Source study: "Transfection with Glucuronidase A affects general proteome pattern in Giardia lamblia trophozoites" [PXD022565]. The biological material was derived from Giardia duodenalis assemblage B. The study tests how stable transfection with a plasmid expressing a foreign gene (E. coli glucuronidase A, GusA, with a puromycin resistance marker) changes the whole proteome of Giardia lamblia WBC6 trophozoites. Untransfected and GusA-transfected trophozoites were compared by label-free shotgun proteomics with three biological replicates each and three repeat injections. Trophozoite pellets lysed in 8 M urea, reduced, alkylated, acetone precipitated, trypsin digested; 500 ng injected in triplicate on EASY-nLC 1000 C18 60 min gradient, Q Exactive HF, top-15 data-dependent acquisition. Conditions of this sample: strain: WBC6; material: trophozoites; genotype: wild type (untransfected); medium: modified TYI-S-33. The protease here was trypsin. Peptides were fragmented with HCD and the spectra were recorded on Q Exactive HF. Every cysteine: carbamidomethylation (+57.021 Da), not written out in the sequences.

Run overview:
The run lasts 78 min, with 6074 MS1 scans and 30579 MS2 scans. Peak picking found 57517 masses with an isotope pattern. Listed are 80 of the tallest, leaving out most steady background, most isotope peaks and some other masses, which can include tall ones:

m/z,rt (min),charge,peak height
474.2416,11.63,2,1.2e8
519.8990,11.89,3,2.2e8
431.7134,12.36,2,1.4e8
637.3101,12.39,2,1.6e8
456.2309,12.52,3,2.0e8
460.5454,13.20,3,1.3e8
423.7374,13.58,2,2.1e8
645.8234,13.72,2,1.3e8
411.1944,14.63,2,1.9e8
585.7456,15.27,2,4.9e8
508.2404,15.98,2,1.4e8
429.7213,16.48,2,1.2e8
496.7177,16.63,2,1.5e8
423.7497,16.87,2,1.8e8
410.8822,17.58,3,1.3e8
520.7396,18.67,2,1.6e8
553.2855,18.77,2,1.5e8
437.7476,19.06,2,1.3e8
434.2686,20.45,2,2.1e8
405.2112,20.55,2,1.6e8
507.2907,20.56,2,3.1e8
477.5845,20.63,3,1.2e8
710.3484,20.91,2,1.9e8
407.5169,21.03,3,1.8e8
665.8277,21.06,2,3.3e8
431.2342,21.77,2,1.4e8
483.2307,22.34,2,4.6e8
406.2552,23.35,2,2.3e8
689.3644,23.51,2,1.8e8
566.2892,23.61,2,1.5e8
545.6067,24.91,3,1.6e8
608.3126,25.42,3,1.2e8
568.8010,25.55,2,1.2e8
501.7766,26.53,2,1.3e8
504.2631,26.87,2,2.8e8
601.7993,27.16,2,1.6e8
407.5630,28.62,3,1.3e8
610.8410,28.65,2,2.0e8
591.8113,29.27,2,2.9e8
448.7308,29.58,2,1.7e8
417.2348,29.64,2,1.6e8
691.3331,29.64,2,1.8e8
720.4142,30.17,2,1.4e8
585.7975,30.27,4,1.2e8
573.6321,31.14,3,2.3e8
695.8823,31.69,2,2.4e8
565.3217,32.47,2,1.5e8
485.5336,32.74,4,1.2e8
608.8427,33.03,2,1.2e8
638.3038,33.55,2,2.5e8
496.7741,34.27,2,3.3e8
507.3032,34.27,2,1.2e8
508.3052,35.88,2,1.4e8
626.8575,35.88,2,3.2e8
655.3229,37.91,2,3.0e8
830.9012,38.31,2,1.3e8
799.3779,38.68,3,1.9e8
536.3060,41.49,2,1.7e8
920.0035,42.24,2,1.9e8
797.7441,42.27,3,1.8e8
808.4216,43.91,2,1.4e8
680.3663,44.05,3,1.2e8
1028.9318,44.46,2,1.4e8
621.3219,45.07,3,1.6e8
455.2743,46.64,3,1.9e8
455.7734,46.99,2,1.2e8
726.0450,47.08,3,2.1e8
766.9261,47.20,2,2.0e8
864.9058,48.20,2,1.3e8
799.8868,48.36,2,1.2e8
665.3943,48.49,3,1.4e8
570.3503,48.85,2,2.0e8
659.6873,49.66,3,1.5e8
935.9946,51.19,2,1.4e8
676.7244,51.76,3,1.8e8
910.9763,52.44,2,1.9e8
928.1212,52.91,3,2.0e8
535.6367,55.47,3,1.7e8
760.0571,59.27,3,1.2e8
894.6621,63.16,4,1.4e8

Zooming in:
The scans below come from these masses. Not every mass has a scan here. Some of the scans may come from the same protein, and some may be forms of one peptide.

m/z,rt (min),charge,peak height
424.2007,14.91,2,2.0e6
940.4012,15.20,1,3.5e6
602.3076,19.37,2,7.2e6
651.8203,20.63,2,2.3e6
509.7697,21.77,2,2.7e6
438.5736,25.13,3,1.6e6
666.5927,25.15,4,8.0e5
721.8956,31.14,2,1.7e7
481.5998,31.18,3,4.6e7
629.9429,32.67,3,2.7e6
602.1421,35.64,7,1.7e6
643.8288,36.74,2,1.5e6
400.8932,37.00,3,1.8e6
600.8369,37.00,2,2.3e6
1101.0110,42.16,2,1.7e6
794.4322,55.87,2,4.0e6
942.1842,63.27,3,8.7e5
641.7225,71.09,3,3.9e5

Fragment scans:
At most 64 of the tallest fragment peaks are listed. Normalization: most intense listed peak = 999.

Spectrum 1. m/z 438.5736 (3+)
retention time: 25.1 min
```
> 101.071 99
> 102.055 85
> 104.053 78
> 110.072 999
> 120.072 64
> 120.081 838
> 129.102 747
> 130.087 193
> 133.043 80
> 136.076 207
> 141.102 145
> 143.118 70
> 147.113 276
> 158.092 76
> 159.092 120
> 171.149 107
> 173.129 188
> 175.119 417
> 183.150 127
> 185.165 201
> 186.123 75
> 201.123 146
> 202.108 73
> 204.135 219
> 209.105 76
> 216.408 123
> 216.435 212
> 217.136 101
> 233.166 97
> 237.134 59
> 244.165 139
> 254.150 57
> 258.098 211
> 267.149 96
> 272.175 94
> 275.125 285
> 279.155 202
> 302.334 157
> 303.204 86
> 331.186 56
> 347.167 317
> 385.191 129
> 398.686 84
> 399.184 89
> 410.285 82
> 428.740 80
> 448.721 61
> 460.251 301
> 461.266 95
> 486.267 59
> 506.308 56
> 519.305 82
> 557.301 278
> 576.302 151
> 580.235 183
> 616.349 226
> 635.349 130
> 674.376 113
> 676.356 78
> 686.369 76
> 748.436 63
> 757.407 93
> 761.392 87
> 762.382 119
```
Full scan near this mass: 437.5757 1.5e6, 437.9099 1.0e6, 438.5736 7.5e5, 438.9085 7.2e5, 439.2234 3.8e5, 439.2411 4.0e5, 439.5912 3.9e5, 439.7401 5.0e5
Interpreted peaks: 102.06 (imm. E), 158.09 (y1-NH3), 175.12 (y1), 279.16 (y5++), 347.17 (y3), 460.25 (y4), 557.30 (y5), 686.37 (b6), 757.41 (b7)
Putative peptide: IKIESDAPLGDR
Posterior probability: 90%

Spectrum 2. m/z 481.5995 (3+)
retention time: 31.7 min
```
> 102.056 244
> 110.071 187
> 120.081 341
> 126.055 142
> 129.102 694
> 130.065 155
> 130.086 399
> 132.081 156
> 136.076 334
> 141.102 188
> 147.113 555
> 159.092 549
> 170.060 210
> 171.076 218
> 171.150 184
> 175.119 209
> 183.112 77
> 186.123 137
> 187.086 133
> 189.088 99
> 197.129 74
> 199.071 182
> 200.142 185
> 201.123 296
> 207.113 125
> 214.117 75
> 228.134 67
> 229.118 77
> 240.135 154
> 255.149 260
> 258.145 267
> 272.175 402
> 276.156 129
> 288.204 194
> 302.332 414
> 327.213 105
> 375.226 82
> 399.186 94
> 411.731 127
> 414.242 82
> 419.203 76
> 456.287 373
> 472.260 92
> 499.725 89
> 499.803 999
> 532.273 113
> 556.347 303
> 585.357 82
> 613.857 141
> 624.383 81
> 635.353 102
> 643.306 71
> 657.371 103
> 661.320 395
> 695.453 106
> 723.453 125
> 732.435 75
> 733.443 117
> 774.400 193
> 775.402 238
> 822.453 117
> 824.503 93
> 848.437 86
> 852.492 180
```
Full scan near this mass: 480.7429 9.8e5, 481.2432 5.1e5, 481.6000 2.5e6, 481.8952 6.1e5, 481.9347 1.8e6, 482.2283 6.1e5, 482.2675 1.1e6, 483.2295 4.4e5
Interpreted peaks: 102.06 (a1), 129.10 (y1-H2O), 130.09 (y1-NH3), 147.11 (y1), 189.09 (a2), 199.07 (b2-H2O), 258.15 (y2-H2O), 276.16 (y2), 327.21 (internal-GLR), 375.23 (y3), 456.29 (y8++), 499.80 (y9++), 556.35 (y10++), 585.36 (y5), 613.86 (y11++), 657.37 (y12++), 723.45 (y6-H2O)
Putative peptide: ESDLSGLRPIVEK
Posterior probability: 99%

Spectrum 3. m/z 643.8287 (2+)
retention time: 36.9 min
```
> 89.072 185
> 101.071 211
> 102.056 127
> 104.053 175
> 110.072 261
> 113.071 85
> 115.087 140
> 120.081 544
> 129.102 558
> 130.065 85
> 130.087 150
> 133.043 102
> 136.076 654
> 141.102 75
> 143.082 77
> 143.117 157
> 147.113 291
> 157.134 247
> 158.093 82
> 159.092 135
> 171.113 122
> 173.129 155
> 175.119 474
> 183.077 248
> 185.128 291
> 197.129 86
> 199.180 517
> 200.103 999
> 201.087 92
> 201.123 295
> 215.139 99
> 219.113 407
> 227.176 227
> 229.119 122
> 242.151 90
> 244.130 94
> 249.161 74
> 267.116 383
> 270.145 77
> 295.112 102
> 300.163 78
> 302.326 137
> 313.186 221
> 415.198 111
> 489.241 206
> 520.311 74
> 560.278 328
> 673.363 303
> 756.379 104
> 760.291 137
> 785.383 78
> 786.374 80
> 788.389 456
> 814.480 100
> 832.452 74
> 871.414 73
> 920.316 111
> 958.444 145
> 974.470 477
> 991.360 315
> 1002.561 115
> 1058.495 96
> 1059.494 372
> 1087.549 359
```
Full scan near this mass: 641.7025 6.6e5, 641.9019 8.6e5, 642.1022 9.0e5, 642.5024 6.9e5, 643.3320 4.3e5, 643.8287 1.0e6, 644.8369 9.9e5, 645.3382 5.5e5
Interpreted peaks: 101.07 (imm. Q), 102.06 (imm. E), 158.09 (y1-NH3), 159.09 (imm. W), 175.12 (y1), 183.08 (b2-NH3), 200.10 (b2), 242.15 (internal-IAG), 313.19 (b3), 415.20 (internal-LWD), 489.24 (y4), 560.28 (y5), 673.36 (y6), 788.39 (y7), 974.47 (y8), 1087.55 (y9)
Putative peptide: AQLWDIAGQER
Posterior probability: 99%

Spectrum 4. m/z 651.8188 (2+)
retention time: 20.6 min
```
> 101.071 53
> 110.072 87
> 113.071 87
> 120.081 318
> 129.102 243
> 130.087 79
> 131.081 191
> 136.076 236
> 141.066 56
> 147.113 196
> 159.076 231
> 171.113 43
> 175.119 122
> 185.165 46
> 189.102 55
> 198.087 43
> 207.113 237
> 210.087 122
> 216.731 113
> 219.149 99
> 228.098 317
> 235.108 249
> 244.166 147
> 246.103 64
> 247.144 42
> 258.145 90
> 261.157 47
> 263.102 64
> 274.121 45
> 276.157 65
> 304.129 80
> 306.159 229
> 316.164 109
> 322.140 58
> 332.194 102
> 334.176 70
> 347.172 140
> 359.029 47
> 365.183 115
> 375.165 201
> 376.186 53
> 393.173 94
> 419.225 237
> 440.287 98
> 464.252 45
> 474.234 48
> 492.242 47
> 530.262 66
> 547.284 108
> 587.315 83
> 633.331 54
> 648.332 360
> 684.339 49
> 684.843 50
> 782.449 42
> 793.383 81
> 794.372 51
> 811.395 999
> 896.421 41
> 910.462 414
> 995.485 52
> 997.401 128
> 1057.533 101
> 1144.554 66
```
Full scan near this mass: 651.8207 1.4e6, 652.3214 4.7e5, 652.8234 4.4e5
Interpreted peaks: 101.07 (imm. Q), 120.08 (imm. F), 129.10 (y1-H2O), 130.09 (y1-NH3), 131.08 (a2), 136.08 (imm. Y), 141.07 (b2-H2O), 147.11 (y1), 159.08 (b2), 207.11 (internal-SF-CO), 219.15 (internal-FV-CO), 228.10 (b3-H2O), 235.11 (internal-SF), 247.14 (internal-FV), 258.15 (y2-NH3), 304.13 (internal-SSF-H2O), 316.16 (internal-SFV-H2O), 322.14 (internal-SSF), 332.19 (y3), 334.18 (internal-SFV), 365.18 (a4), 375.17 (b4-H2O), 393.17 (b4), 419.23 (y4), 464.25 (a5), 474.23 (b5-H2O), 492.24 (b5), 530.26 (y5-NH3), 547.28 (y5), 648.33 (y6), 793.38 (y7-H2O), 794.37 (y7-NH3), 811.40 (y7), 910.46 (y8), 1057.53 (y9), 1144.55 (y10)
Putative peptide: ASSFVYTQSGQK
Posterior probability: 99%

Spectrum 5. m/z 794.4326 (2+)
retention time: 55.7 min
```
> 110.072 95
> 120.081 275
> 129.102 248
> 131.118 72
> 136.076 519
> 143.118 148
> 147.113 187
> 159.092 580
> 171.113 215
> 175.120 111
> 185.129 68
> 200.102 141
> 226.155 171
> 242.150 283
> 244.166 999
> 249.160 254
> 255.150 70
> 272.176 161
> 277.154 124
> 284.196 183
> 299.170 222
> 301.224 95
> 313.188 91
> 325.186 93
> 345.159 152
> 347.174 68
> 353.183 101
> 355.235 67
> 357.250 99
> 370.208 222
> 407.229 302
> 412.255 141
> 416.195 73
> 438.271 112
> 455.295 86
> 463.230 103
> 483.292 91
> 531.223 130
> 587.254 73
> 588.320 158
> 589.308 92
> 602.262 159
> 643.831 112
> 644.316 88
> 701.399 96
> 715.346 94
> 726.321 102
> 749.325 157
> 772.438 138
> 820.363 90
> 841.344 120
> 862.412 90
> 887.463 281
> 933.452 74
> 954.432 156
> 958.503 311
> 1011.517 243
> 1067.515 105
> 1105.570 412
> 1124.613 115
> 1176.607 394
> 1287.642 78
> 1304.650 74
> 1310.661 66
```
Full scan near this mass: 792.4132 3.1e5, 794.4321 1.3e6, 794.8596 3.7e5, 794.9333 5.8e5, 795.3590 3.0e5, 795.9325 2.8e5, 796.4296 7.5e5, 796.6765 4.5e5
Interpreted peaks: 120.08 (imm. F), 129.10 (y1-H2O), 143.12 (a2), 147.11 (y1), 171.11 (b2), 185.13 (internal-AI), 200.10 (internal-QA), 226.16 (y2-H2O), 242.15 (internal-IQ), 244.17 (y2), 284.20 (b3), 299.17 (internal-GIQ), 313.19 (internal-IQA), 345.16 (internal-AIC), 347.17 (internal-QAF), 357.25 (y3), 370.21 (internal-GIQA), 412.26 (b4), 416.20 (internal-AICA), 455.30 (a5), 483.29 (b5), 588.32 (y5), 643.83 (y12-H2O++), 701.40 (b7), 772.44 (y7), 887.46 (b9), 958.50 (y9), 1105.57 (y10), 1176.61 (y11), 1287.64 (y12-NH3)
Putative peptide: LGIQAFADAICAIPK
Posterior probability: 99%

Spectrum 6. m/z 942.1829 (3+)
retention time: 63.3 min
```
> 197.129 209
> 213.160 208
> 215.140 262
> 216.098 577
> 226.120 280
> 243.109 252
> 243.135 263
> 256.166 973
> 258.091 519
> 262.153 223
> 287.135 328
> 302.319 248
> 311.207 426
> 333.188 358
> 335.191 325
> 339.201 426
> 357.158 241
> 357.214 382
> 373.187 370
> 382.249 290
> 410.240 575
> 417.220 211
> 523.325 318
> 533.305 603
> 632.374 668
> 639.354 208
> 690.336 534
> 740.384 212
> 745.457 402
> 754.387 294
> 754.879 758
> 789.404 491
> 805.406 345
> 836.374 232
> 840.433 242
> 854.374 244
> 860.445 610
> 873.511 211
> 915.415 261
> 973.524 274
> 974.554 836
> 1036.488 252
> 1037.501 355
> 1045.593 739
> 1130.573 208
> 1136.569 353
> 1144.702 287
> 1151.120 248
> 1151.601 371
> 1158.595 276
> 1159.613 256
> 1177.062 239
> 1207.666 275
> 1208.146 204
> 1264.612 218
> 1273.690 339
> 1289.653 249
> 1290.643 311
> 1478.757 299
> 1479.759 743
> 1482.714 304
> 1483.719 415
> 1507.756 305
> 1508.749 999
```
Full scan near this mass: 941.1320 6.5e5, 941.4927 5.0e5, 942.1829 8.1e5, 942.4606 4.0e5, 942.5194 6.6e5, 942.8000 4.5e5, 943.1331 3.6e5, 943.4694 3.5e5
Interpreted peaks: 226.12 (b3), 262.15 (y2), 311.21 (a4), 333.19 (y3), 339.20 (b4), 410.24 (b5), 523.33 (b6), 533.31 (y5), 632.37 (y6), 745.46 (y7), 840.43 (b17++), 873.51 (y8), 974.55 (y9), 1045.59 (y10), 1151.12 (y22++), 1207.67 (y23++), 1273.69 (y12)
Putative peptide: AGPIALGLAYAHTNSLEVATQLVSIASR picked at isotope +1
Posterior probability: 90%
Not ruled out: AGPIALGLAYAHTN(deam)SLEVATQLVSIASR (5%)

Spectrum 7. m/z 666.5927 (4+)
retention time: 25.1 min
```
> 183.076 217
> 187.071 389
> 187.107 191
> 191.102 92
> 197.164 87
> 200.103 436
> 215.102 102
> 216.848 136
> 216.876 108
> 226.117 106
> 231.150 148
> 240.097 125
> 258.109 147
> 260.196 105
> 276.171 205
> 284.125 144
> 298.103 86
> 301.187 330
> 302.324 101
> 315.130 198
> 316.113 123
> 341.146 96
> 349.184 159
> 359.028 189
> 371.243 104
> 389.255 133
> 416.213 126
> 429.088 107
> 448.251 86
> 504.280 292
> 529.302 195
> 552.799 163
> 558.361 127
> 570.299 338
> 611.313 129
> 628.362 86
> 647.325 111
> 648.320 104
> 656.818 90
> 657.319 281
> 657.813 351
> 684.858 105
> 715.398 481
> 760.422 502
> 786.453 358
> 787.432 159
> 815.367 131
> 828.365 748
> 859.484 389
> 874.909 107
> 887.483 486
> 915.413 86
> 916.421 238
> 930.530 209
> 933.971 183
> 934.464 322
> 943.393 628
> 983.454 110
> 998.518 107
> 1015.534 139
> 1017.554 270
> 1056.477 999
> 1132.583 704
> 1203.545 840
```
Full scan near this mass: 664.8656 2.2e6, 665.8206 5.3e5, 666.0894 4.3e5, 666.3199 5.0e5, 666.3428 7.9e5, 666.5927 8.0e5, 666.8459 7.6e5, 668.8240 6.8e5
Interpreted peaks: 570.30 (b5), 647.33 (y5), 684.86 (b12++), 916.42 (y8-H2O), 933.97 (y16++), 934.46 (y8)
Putative peptide: VRAENPQPNKPHPYVTADELTER picked at isotope +2
Posterior probability: 25%
Not ruled out: anything else (75%)

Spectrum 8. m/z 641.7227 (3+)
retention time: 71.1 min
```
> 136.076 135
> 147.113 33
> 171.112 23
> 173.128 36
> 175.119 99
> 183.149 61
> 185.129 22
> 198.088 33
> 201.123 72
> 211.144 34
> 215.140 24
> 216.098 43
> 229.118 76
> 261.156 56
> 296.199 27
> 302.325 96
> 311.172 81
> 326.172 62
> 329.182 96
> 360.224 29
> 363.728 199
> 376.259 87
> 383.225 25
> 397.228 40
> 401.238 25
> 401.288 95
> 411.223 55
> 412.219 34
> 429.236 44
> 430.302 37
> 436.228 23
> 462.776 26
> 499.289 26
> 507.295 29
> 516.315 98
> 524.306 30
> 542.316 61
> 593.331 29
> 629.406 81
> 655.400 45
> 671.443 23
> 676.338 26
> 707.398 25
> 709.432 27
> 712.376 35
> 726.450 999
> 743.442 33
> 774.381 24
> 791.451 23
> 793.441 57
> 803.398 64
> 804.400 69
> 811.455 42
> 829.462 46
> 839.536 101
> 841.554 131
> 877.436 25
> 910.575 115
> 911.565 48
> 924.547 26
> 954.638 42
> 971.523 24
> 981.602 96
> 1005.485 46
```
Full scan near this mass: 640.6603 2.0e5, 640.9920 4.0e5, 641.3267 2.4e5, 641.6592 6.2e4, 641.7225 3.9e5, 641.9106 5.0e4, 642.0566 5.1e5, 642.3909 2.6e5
Interpreted peaks: 175.12 (y1), 183.15 (internal-IP-CO), 185.13 (internal-LA), 201.12 (a2), 211.14 (internal-IP), 229.12 (b2), 326.17 (internal-PLD), 363.73 (y6++), 401.24 (a4), 401.29 (y3), 411.22 (b4-H2O), 429.24 (b4), 499.29 (y4-NH3), 516.32 (y4), 524.31 (b5-H2O), 542.32 (b5), 629.41 (y5), 655.40 (b6), 709.43 (y6-NH3), 726.45 (y6), 811.46 (b8-H2O), 829.46 (b8), 839.54 (y7), 910.58 (y8), 924.55 (b9-H2O), 981.60 (y9)
Putative peptide: IDISLLSSLAAIPLDILR
Posterior probability: 99%
Probably co-isolated: LGGHAIYYELGANSNVGGK/3 at m/z 640.66, with 147.11 (y1), 171.11 (b2), 261.16 (y3), 360.22 (y4), 436.23 (b5), 712.38 (b7), 803.40 (y9)

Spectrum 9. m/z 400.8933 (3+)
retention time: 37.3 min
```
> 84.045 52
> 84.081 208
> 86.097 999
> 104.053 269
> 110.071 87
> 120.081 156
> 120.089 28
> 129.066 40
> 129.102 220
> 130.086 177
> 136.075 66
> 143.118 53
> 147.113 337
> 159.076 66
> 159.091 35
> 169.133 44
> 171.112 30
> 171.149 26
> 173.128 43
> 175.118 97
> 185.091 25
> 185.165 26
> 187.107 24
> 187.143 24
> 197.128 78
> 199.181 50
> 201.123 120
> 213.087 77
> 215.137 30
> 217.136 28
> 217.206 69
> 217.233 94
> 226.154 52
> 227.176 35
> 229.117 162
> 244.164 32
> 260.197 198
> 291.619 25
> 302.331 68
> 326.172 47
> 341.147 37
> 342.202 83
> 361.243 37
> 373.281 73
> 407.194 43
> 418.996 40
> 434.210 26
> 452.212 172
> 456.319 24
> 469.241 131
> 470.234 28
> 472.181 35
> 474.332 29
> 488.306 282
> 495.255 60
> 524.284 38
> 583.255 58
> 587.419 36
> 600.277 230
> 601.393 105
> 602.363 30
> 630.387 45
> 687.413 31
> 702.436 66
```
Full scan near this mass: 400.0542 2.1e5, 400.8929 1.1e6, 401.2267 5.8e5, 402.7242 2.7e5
Interpreted peaks: 84.05 (imm. E-H2O), 84.08 (imm. K-NH3), 86.10 (imm. L/I), 104.05 (imm. M), 129.10 (y1-H2O), 130.09 (y1-NH3), 147.11 (y1), 187.14 (y3++), 199.18 (internal-LI-CO), 201.12 (internal-LD-CO), 226.15 (b2), 227.18 (internal-LI), 229.12 (internal-LD), 260.20 (y2), 341.15 (internal-PEN), 342.20 (internal-LDL), 373.28 (y3), 452.21 (b4-NH3), 469.24 (b4), 488.31 (y4), 583.26 (b5-NH3), 600.28 (b5), 601.39 (y5)
Putative peptide: KPENMLDLIK
Posterior probability: 99%

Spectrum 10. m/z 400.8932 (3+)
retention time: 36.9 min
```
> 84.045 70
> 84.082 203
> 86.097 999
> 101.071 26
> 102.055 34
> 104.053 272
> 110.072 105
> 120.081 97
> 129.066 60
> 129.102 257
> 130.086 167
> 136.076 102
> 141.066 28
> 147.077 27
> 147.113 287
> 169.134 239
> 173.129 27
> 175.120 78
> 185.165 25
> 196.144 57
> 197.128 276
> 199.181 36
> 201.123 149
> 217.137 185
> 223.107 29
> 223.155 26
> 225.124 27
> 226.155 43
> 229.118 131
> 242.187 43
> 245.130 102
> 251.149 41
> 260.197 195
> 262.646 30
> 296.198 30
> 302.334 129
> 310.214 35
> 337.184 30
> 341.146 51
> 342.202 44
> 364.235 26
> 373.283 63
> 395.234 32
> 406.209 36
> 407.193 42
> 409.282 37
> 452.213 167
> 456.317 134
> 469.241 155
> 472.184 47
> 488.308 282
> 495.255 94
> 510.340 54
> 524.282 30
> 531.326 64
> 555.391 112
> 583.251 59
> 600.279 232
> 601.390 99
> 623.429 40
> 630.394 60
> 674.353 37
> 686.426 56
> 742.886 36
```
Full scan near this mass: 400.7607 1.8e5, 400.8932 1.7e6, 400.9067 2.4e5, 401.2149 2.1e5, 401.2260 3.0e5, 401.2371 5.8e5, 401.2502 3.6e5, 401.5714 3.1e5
Same precursor as scan 9 and at about the same time. Recurring here: that scan's b2, b4, b5, y1, y2, y3, y4 and y5.
Interpreted peaks: 84.05 (imm. E-H2O), 84.08 (imm. K-NH3), 86.10 (imm. L/I), 102.06 (imm. E), 104.05 (imm. M), 129.10 (y1-H2O), 130.09 (y1-NH3), 147.11 (y1), 201.12 (internal-LD-CO), 217.14 (internal-ML-CO), 226.16 (b2), 229.12 (internal-LD), 242.19 (y2-H2O), 245.13 (internal-ML), 260.20 (y2), 337.18 (b3-H2O), 341.15 (internal-PEN), 342.20 (internal-LDL), 373.28 (y3), 452.21 (b4-NH3), 469.24 (b4), 472.18 (internal-PENM), 488.31 (y4), 583.25 (b5-NH3), 600.28 (b5), 601.39 (y5)
Putative peptide: KPENMLDLIK
Posterior probability: 99%

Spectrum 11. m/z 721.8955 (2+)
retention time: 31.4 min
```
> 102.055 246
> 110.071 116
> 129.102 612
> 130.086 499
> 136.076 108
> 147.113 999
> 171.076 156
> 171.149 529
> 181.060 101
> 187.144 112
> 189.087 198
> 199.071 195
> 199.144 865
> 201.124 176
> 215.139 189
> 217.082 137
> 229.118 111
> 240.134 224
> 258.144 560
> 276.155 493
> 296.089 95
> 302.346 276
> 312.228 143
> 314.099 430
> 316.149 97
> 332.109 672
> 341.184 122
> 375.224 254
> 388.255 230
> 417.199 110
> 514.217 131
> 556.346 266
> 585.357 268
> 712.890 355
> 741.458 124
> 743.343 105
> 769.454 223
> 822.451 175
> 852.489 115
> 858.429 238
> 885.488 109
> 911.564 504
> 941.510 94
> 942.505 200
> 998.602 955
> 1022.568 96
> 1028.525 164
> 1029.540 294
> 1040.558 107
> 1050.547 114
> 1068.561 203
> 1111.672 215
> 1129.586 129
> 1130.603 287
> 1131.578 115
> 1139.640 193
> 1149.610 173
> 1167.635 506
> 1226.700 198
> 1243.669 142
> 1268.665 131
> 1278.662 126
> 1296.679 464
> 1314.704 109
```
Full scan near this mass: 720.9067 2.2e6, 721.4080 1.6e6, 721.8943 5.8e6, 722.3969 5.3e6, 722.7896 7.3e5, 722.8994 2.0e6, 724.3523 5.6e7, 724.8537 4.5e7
The same neutral mass as scan 2, in a different charge state and at about the same time. The peaks in common include that scan's y1, y2, y3, y5 and y10++.
Interpreted peaks: 102.06 (a1), 129.10 (y1-H2O), 130.09 (y1-NH3), 147.11 (y1), 189.09 (a2), 199.07 (b2-H2O), 201.12 (internal-LS), 217.08 (b2), 229.12 (internal-DL), 258.14 (y2-H2O), 276.16 (y2), 314.10 (b3-H2O), 316.15 (internal-SDL), 332.11 (b3), 375.22 (y3), 514.22 (b5-H2O), 556.35 (y10++), 585.36 (y5), 712.89 (parent-H2O++), 741.46 (y6), 858.43 (b8), 911.56 (y8), 998.60 (y9), 1050.55 (b10-H2O), 1068.56 (b10), 1111.67 (y10), 1139.64 (a11), 1149.61 (b11-H2O), 1167.64 (b11), 1226.70 (y11), 1278.66 (b12-H2O), 1296.68 (b12)
Putative peptide: ESDLSGLRPIVEK
Posterior probability: 99%

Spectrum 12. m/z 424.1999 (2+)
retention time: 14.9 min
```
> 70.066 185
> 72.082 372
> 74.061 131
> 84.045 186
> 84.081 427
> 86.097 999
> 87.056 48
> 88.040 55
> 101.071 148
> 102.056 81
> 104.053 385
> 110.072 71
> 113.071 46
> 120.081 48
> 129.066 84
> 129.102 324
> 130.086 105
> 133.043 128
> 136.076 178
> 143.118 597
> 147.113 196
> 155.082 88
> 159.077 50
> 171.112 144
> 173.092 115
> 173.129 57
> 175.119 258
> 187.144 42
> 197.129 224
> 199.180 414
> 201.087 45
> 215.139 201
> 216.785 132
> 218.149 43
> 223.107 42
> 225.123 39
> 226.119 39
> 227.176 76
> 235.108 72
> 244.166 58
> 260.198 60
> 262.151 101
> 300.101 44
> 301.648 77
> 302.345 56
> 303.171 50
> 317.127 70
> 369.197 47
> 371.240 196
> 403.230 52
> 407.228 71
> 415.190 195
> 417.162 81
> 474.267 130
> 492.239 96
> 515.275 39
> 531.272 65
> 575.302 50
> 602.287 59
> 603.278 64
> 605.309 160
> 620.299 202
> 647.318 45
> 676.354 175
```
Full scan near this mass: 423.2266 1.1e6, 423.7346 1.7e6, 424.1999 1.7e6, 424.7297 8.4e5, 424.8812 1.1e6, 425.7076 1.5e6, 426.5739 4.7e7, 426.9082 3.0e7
Interpreted peaks: 70.07 (imm. P), 72.08 (imm. V), 84.05 (imm. Q-NH3), 101.07 (a1), 104.05 (imm. M), 133.04 (imm. C(cam)), 175.12 (y1), 300.10 (b3-NH3), 317.13 (b3), 371.24 (y3), 415.19 (parent-H2O++), 531.27 (y4)
Putative peptide: QGMCPVR
Posterior probability: 95%

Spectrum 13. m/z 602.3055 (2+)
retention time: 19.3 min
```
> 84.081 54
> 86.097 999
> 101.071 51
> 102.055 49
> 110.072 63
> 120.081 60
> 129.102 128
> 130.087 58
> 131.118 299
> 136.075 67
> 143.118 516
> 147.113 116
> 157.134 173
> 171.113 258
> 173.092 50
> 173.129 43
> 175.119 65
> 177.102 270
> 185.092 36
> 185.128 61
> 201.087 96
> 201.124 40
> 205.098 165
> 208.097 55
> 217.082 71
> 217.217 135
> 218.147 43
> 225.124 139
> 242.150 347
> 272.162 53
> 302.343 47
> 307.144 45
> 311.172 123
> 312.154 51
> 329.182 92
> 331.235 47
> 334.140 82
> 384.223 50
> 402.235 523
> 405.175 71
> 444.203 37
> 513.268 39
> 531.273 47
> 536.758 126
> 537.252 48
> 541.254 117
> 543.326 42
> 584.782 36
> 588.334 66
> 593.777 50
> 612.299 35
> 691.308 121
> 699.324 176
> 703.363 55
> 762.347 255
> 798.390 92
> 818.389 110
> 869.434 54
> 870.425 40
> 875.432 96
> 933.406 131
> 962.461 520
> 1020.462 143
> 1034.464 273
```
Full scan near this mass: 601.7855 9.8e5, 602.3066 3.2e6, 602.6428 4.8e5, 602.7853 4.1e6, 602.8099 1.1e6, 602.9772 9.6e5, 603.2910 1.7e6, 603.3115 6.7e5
Interpreted peaks: 84.08 (imm. K-NH3), 86.10 (imm. L/I), 101.07 (imm. Q), 102.06 (imm. E), 129.10 (y1-H2O), 130.09 (y1-NH3), 147.11 (y1), 157.13 (internal-IA-CO), 173.13 (internal-SI-CO), 185.13 (internal-IA), 201.12 (internal-SI), 225.12 (b2-NH3), 242.15 (b2), 311.17 (b3-H2O), 312.15 (b3-NH3), 329.18 (b3), 384.22 (y4-H2O), 402.24 (y4), 513.27 (y5-H2O), 531.27 (y5), 536.76 (y10-H2O++), 537.25 (y10-NH3++), 691.31 (y6), 762.35 (y7), 875.43 (y8), 962.46 (y9)
Putative peptide: IQSIACEPGTK
Posterior probability: 99%
Probably co-isolated: AVTDDDGAELAK/2 at m/z 602.79, with 171.11 (b2), 272.16 (b3), 331.24 (y3), 588.33 (y6), 703.36 (y7), 818.39 (y8), 1034.46 (y10)

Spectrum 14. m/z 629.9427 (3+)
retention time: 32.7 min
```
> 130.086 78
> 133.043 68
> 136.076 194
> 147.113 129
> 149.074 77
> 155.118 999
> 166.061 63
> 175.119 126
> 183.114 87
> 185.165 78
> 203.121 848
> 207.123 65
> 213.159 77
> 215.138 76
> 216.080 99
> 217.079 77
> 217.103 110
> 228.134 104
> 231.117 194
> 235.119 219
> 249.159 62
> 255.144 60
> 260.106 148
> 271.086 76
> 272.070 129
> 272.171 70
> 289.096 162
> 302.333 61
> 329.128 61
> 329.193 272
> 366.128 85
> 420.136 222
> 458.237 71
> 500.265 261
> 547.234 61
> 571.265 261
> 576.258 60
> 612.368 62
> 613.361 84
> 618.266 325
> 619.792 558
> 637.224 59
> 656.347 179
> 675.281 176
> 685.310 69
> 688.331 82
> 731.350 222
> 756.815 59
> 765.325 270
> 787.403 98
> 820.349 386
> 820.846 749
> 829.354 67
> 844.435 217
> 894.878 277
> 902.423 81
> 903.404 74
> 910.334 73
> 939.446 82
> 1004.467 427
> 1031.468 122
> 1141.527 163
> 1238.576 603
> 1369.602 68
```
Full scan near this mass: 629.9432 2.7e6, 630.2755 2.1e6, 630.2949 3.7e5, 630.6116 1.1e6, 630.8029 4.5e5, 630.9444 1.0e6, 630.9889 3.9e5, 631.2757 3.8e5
Interpreted peaks: 133.04 (imm. C(cam)), 175.12 (y1), 203.12 (a2), 207.12 (internal-PH-CO), 231.12 (b2), 235.12 (internal-PH), 255.14 (y2-NH3), 260.11 (internal-MQ), 272.17 (y2), 289.10 (internal-QC), 329.19 (y3), 420.14 (internal-MQC), 458.24 (y4), 547.23 (internal-CLIC), 571.27 (y9++), 618.27 (y5), 619.79 (y10++), 685.31 (y11++), 731.35 (y6), 756.82 (y12-NH3++), 765.33 (y12++), 820.35 (y13-H2O++), 820.85 (y13-NH3++), 829.35 (y13++), 844.44 (y7), 894.88 (y14++), 1004.47 (y8), 1141.53 (y9), 1238.58 (y10)
Putative peptide: VMQCMPHCLICEGPR
Posterior probability: 99%

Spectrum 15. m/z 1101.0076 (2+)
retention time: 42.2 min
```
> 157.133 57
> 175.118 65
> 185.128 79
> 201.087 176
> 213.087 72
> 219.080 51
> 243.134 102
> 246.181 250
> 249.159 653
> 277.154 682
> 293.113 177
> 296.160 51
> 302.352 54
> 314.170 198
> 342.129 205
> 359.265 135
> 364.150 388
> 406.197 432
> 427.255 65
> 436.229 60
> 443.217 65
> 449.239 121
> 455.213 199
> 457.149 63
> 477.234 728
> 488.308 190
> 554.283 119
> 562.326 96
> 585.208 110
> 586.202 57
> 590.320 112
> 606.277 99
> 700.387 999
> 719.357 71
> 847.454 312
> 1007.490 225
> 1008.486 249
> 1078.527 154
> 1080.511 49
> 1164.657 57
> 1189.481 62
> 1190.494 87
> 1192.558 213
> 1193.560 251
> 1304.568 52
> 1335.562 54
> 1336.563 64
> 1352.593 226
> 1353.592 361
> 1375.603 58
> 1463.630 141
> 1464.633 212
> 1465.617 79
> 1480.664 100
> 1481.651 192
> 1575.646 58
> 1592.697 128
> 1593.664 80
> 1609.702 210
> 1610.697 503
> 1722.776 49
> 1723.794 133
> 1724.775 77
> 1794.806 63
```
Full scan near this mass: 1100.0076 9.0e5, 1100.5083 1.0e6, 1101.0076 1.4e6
Interpreted peaks: 157.13 (internal-AI-CO), 185.13 (internal-AI), 201.09 (internal-EA), 213.09 (internal-PD), 243.13 (internal-IE), 246.18 (y2), 249.16 (a2), 277.15 (b2), 293.11 (internal-YE), 296.16 (internal-EAI-H2O), 314.17 (internal-EAI), 342.13 (internal-PDE), 359.27 (y3), 364.15 (internal-YEA), 406.20 (b3), 449.24 (a4), 455.21 (internal-PDEI), 477.23 (b4), 488.31 (y4), 554.28 (internal-PDEIV), 562.33 (a5), 590.32 (b5), 700.39 (y6), 719.36 (b6), 847.45 (y7), 1007.49 (y8), 1008.49 (y8 13C), 1078.53 (y9), 1192.56 (y10), 1193.56 (y10 13C), 1335.56 (y11-NH3), 1336.56 (y11-NH3 13C), 1352.59 (y11), 1353.59 (y11 13C), 1463.63 (y12-NH3), 1464.63 (y12-NH3 13C), 1480.66 (y12), 1609.70 (y13), 1610.70 (y13 13C), 1722.78 (y14), 1723.79 (y14 13C)
Putative peptide: LYEAIEQCNACFPDEIVK picked at isotope +2
Posterior probability: 60%
Not ruled out: LYEAIEQCN(deam)ACFPDEIVK picked at isotope +1 (35%)

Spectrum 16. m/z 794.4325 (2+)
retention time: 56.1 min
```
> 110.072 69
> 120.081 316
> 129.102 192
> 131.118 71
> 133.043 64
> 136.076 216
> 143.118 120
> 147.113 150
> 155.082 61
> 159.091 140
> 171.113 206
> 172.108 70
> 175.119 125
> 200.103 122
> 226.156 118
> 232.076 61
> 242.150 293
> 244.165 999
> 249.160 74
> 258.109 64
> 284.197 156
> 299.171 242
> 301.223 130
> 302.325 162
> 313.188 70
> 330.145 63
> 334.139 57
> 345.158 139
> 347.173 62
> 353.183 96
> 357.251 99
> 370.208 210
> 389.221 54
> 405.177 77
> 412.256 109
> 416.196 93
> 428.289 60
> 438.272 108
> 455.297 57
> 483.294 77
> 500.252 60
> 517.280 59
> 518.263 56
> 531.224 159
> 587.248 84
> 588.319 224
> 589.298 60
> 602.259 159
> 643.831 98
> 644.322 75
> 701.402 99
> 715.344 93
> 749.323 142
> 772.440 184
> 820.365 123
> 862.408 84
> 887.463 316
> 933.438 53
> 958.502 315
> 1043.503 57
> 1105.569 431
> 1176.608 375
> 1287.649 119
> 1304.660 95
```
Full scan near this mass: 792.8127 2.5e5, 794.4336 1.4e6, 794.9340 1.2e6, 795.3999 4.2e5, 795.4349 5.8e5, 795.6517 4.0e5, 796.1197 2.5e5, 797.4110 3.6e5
Same precursor as scan 5 and at about the same time. Recurring here: scan 5's y1, y2, y3, y5, y7, y9, y10 and y11.
Interpreted peaks: 120.08 (imm. F), 129.10 (y1-H2O), 133.04 (imm. C(cam)), 143.12 (a2), 147.11 (y1), 171.11 (b2), 172.11 (internal-QA-CO), 200.10 (internal-QA), 226.16 (y2-H2O), 232.08 (internal-CA), 242.15 (internal-IQ), 244.17 (y2), 258.11 (internal-ADA), 284.20 (b3), 299.17 (internal-GIQ), 313.19 (internal-IQA), 334.14 (internal-FAD), 345.16 (internal-AIC), 347.17 (internal-QAF), 357.25 (y3), 370.21 (internal-GIQA), 405.18 (internal-AFAD), 412.26 (b4), 416.20 (internal-AICA), 428.29 (y4), 455.30 (a5), 483.29 (b5), 588.32 (y5), 643.83 (y12-H2O++), 644.32 (y12-NH3++), 701.40 (b7), 772.44 (y7), 887.46 (b9), 958.50 (y9), 1105.57 (y10), 1176.61 (y11), 1287.65 (y12-NH3), 1304.66 (y12)
Putative peptide: LGIQAFADAICAIPK
Posterior probability: 99%

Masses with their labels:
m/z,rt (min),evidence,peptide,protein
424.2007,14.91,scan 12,QGMCPVR,-
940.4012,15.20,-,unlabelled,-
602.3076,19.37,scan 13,IQSIACEPGTK,Axoneme central apparatus protein (A0A132NYU0)
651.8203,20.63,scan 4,ASSFVYTQSGQK,-
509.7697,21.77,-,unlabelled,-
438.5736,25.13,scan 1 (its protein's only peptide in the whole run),IKIESDAPLGDR,Putative 26S proteasome regulatory subunit (A0A132NT29) (rests on one peptide)
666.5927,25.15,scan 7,VRAENPQPNKPHPYVTADELTER picked at isotope +2 (only a guess),-
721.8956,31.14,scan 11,ESDLSGLRPIVEK,-
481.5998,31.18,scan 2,ESDLSGLRPIVEK,-
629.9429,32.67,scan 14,VMQCMPHCLICEGPR,-
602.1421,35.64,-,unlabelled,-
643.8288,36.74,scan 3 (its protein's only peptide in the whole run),AQLWDIAGQER,Rab32/ GTPase (A0A132NX16) (rests on one peptide)
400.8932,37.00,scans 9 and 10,KPENMLDLIK,Axoneme central apparatus protein (A0A132NYU0)
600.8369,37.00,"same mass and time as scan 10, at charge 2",KPENMLDLIK,Axoneme central apparatus protein (A0A132NYU0)
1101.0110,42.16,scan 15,LYEAIEQCNACFPDEIVK picked at isotope +2 (uncertain),Axoneme central apparatus protein (A0A132NYU0)
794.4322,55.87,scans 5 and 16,LGIQAFADAICAIPK,-
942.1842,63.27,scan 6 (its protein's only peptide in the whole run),AGPIALGLAYAHTNSLEVATQLVSIASR picked at isotope +1,Putative 26S proteasome regulatory subunit (A0A132NT29) (rests on one peptide)
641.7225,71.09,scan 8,IDISLLSSLAAIPLDILR,-

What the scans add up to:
- Scans 1 and 6: 2 peptides of Putative 26S proteasome regulatory subunit (QR46_2807, A0A132NT29). These scans cover residues 829-856 and 955-966 of its 1339 residues.
- Scans 9, 10, 13 and 15: 3 peptides of Axoneme central apparatus protein (QR46_0769, A0A132NYU0). These scans cover residues 460-488 and 493-502 of its 502 residues.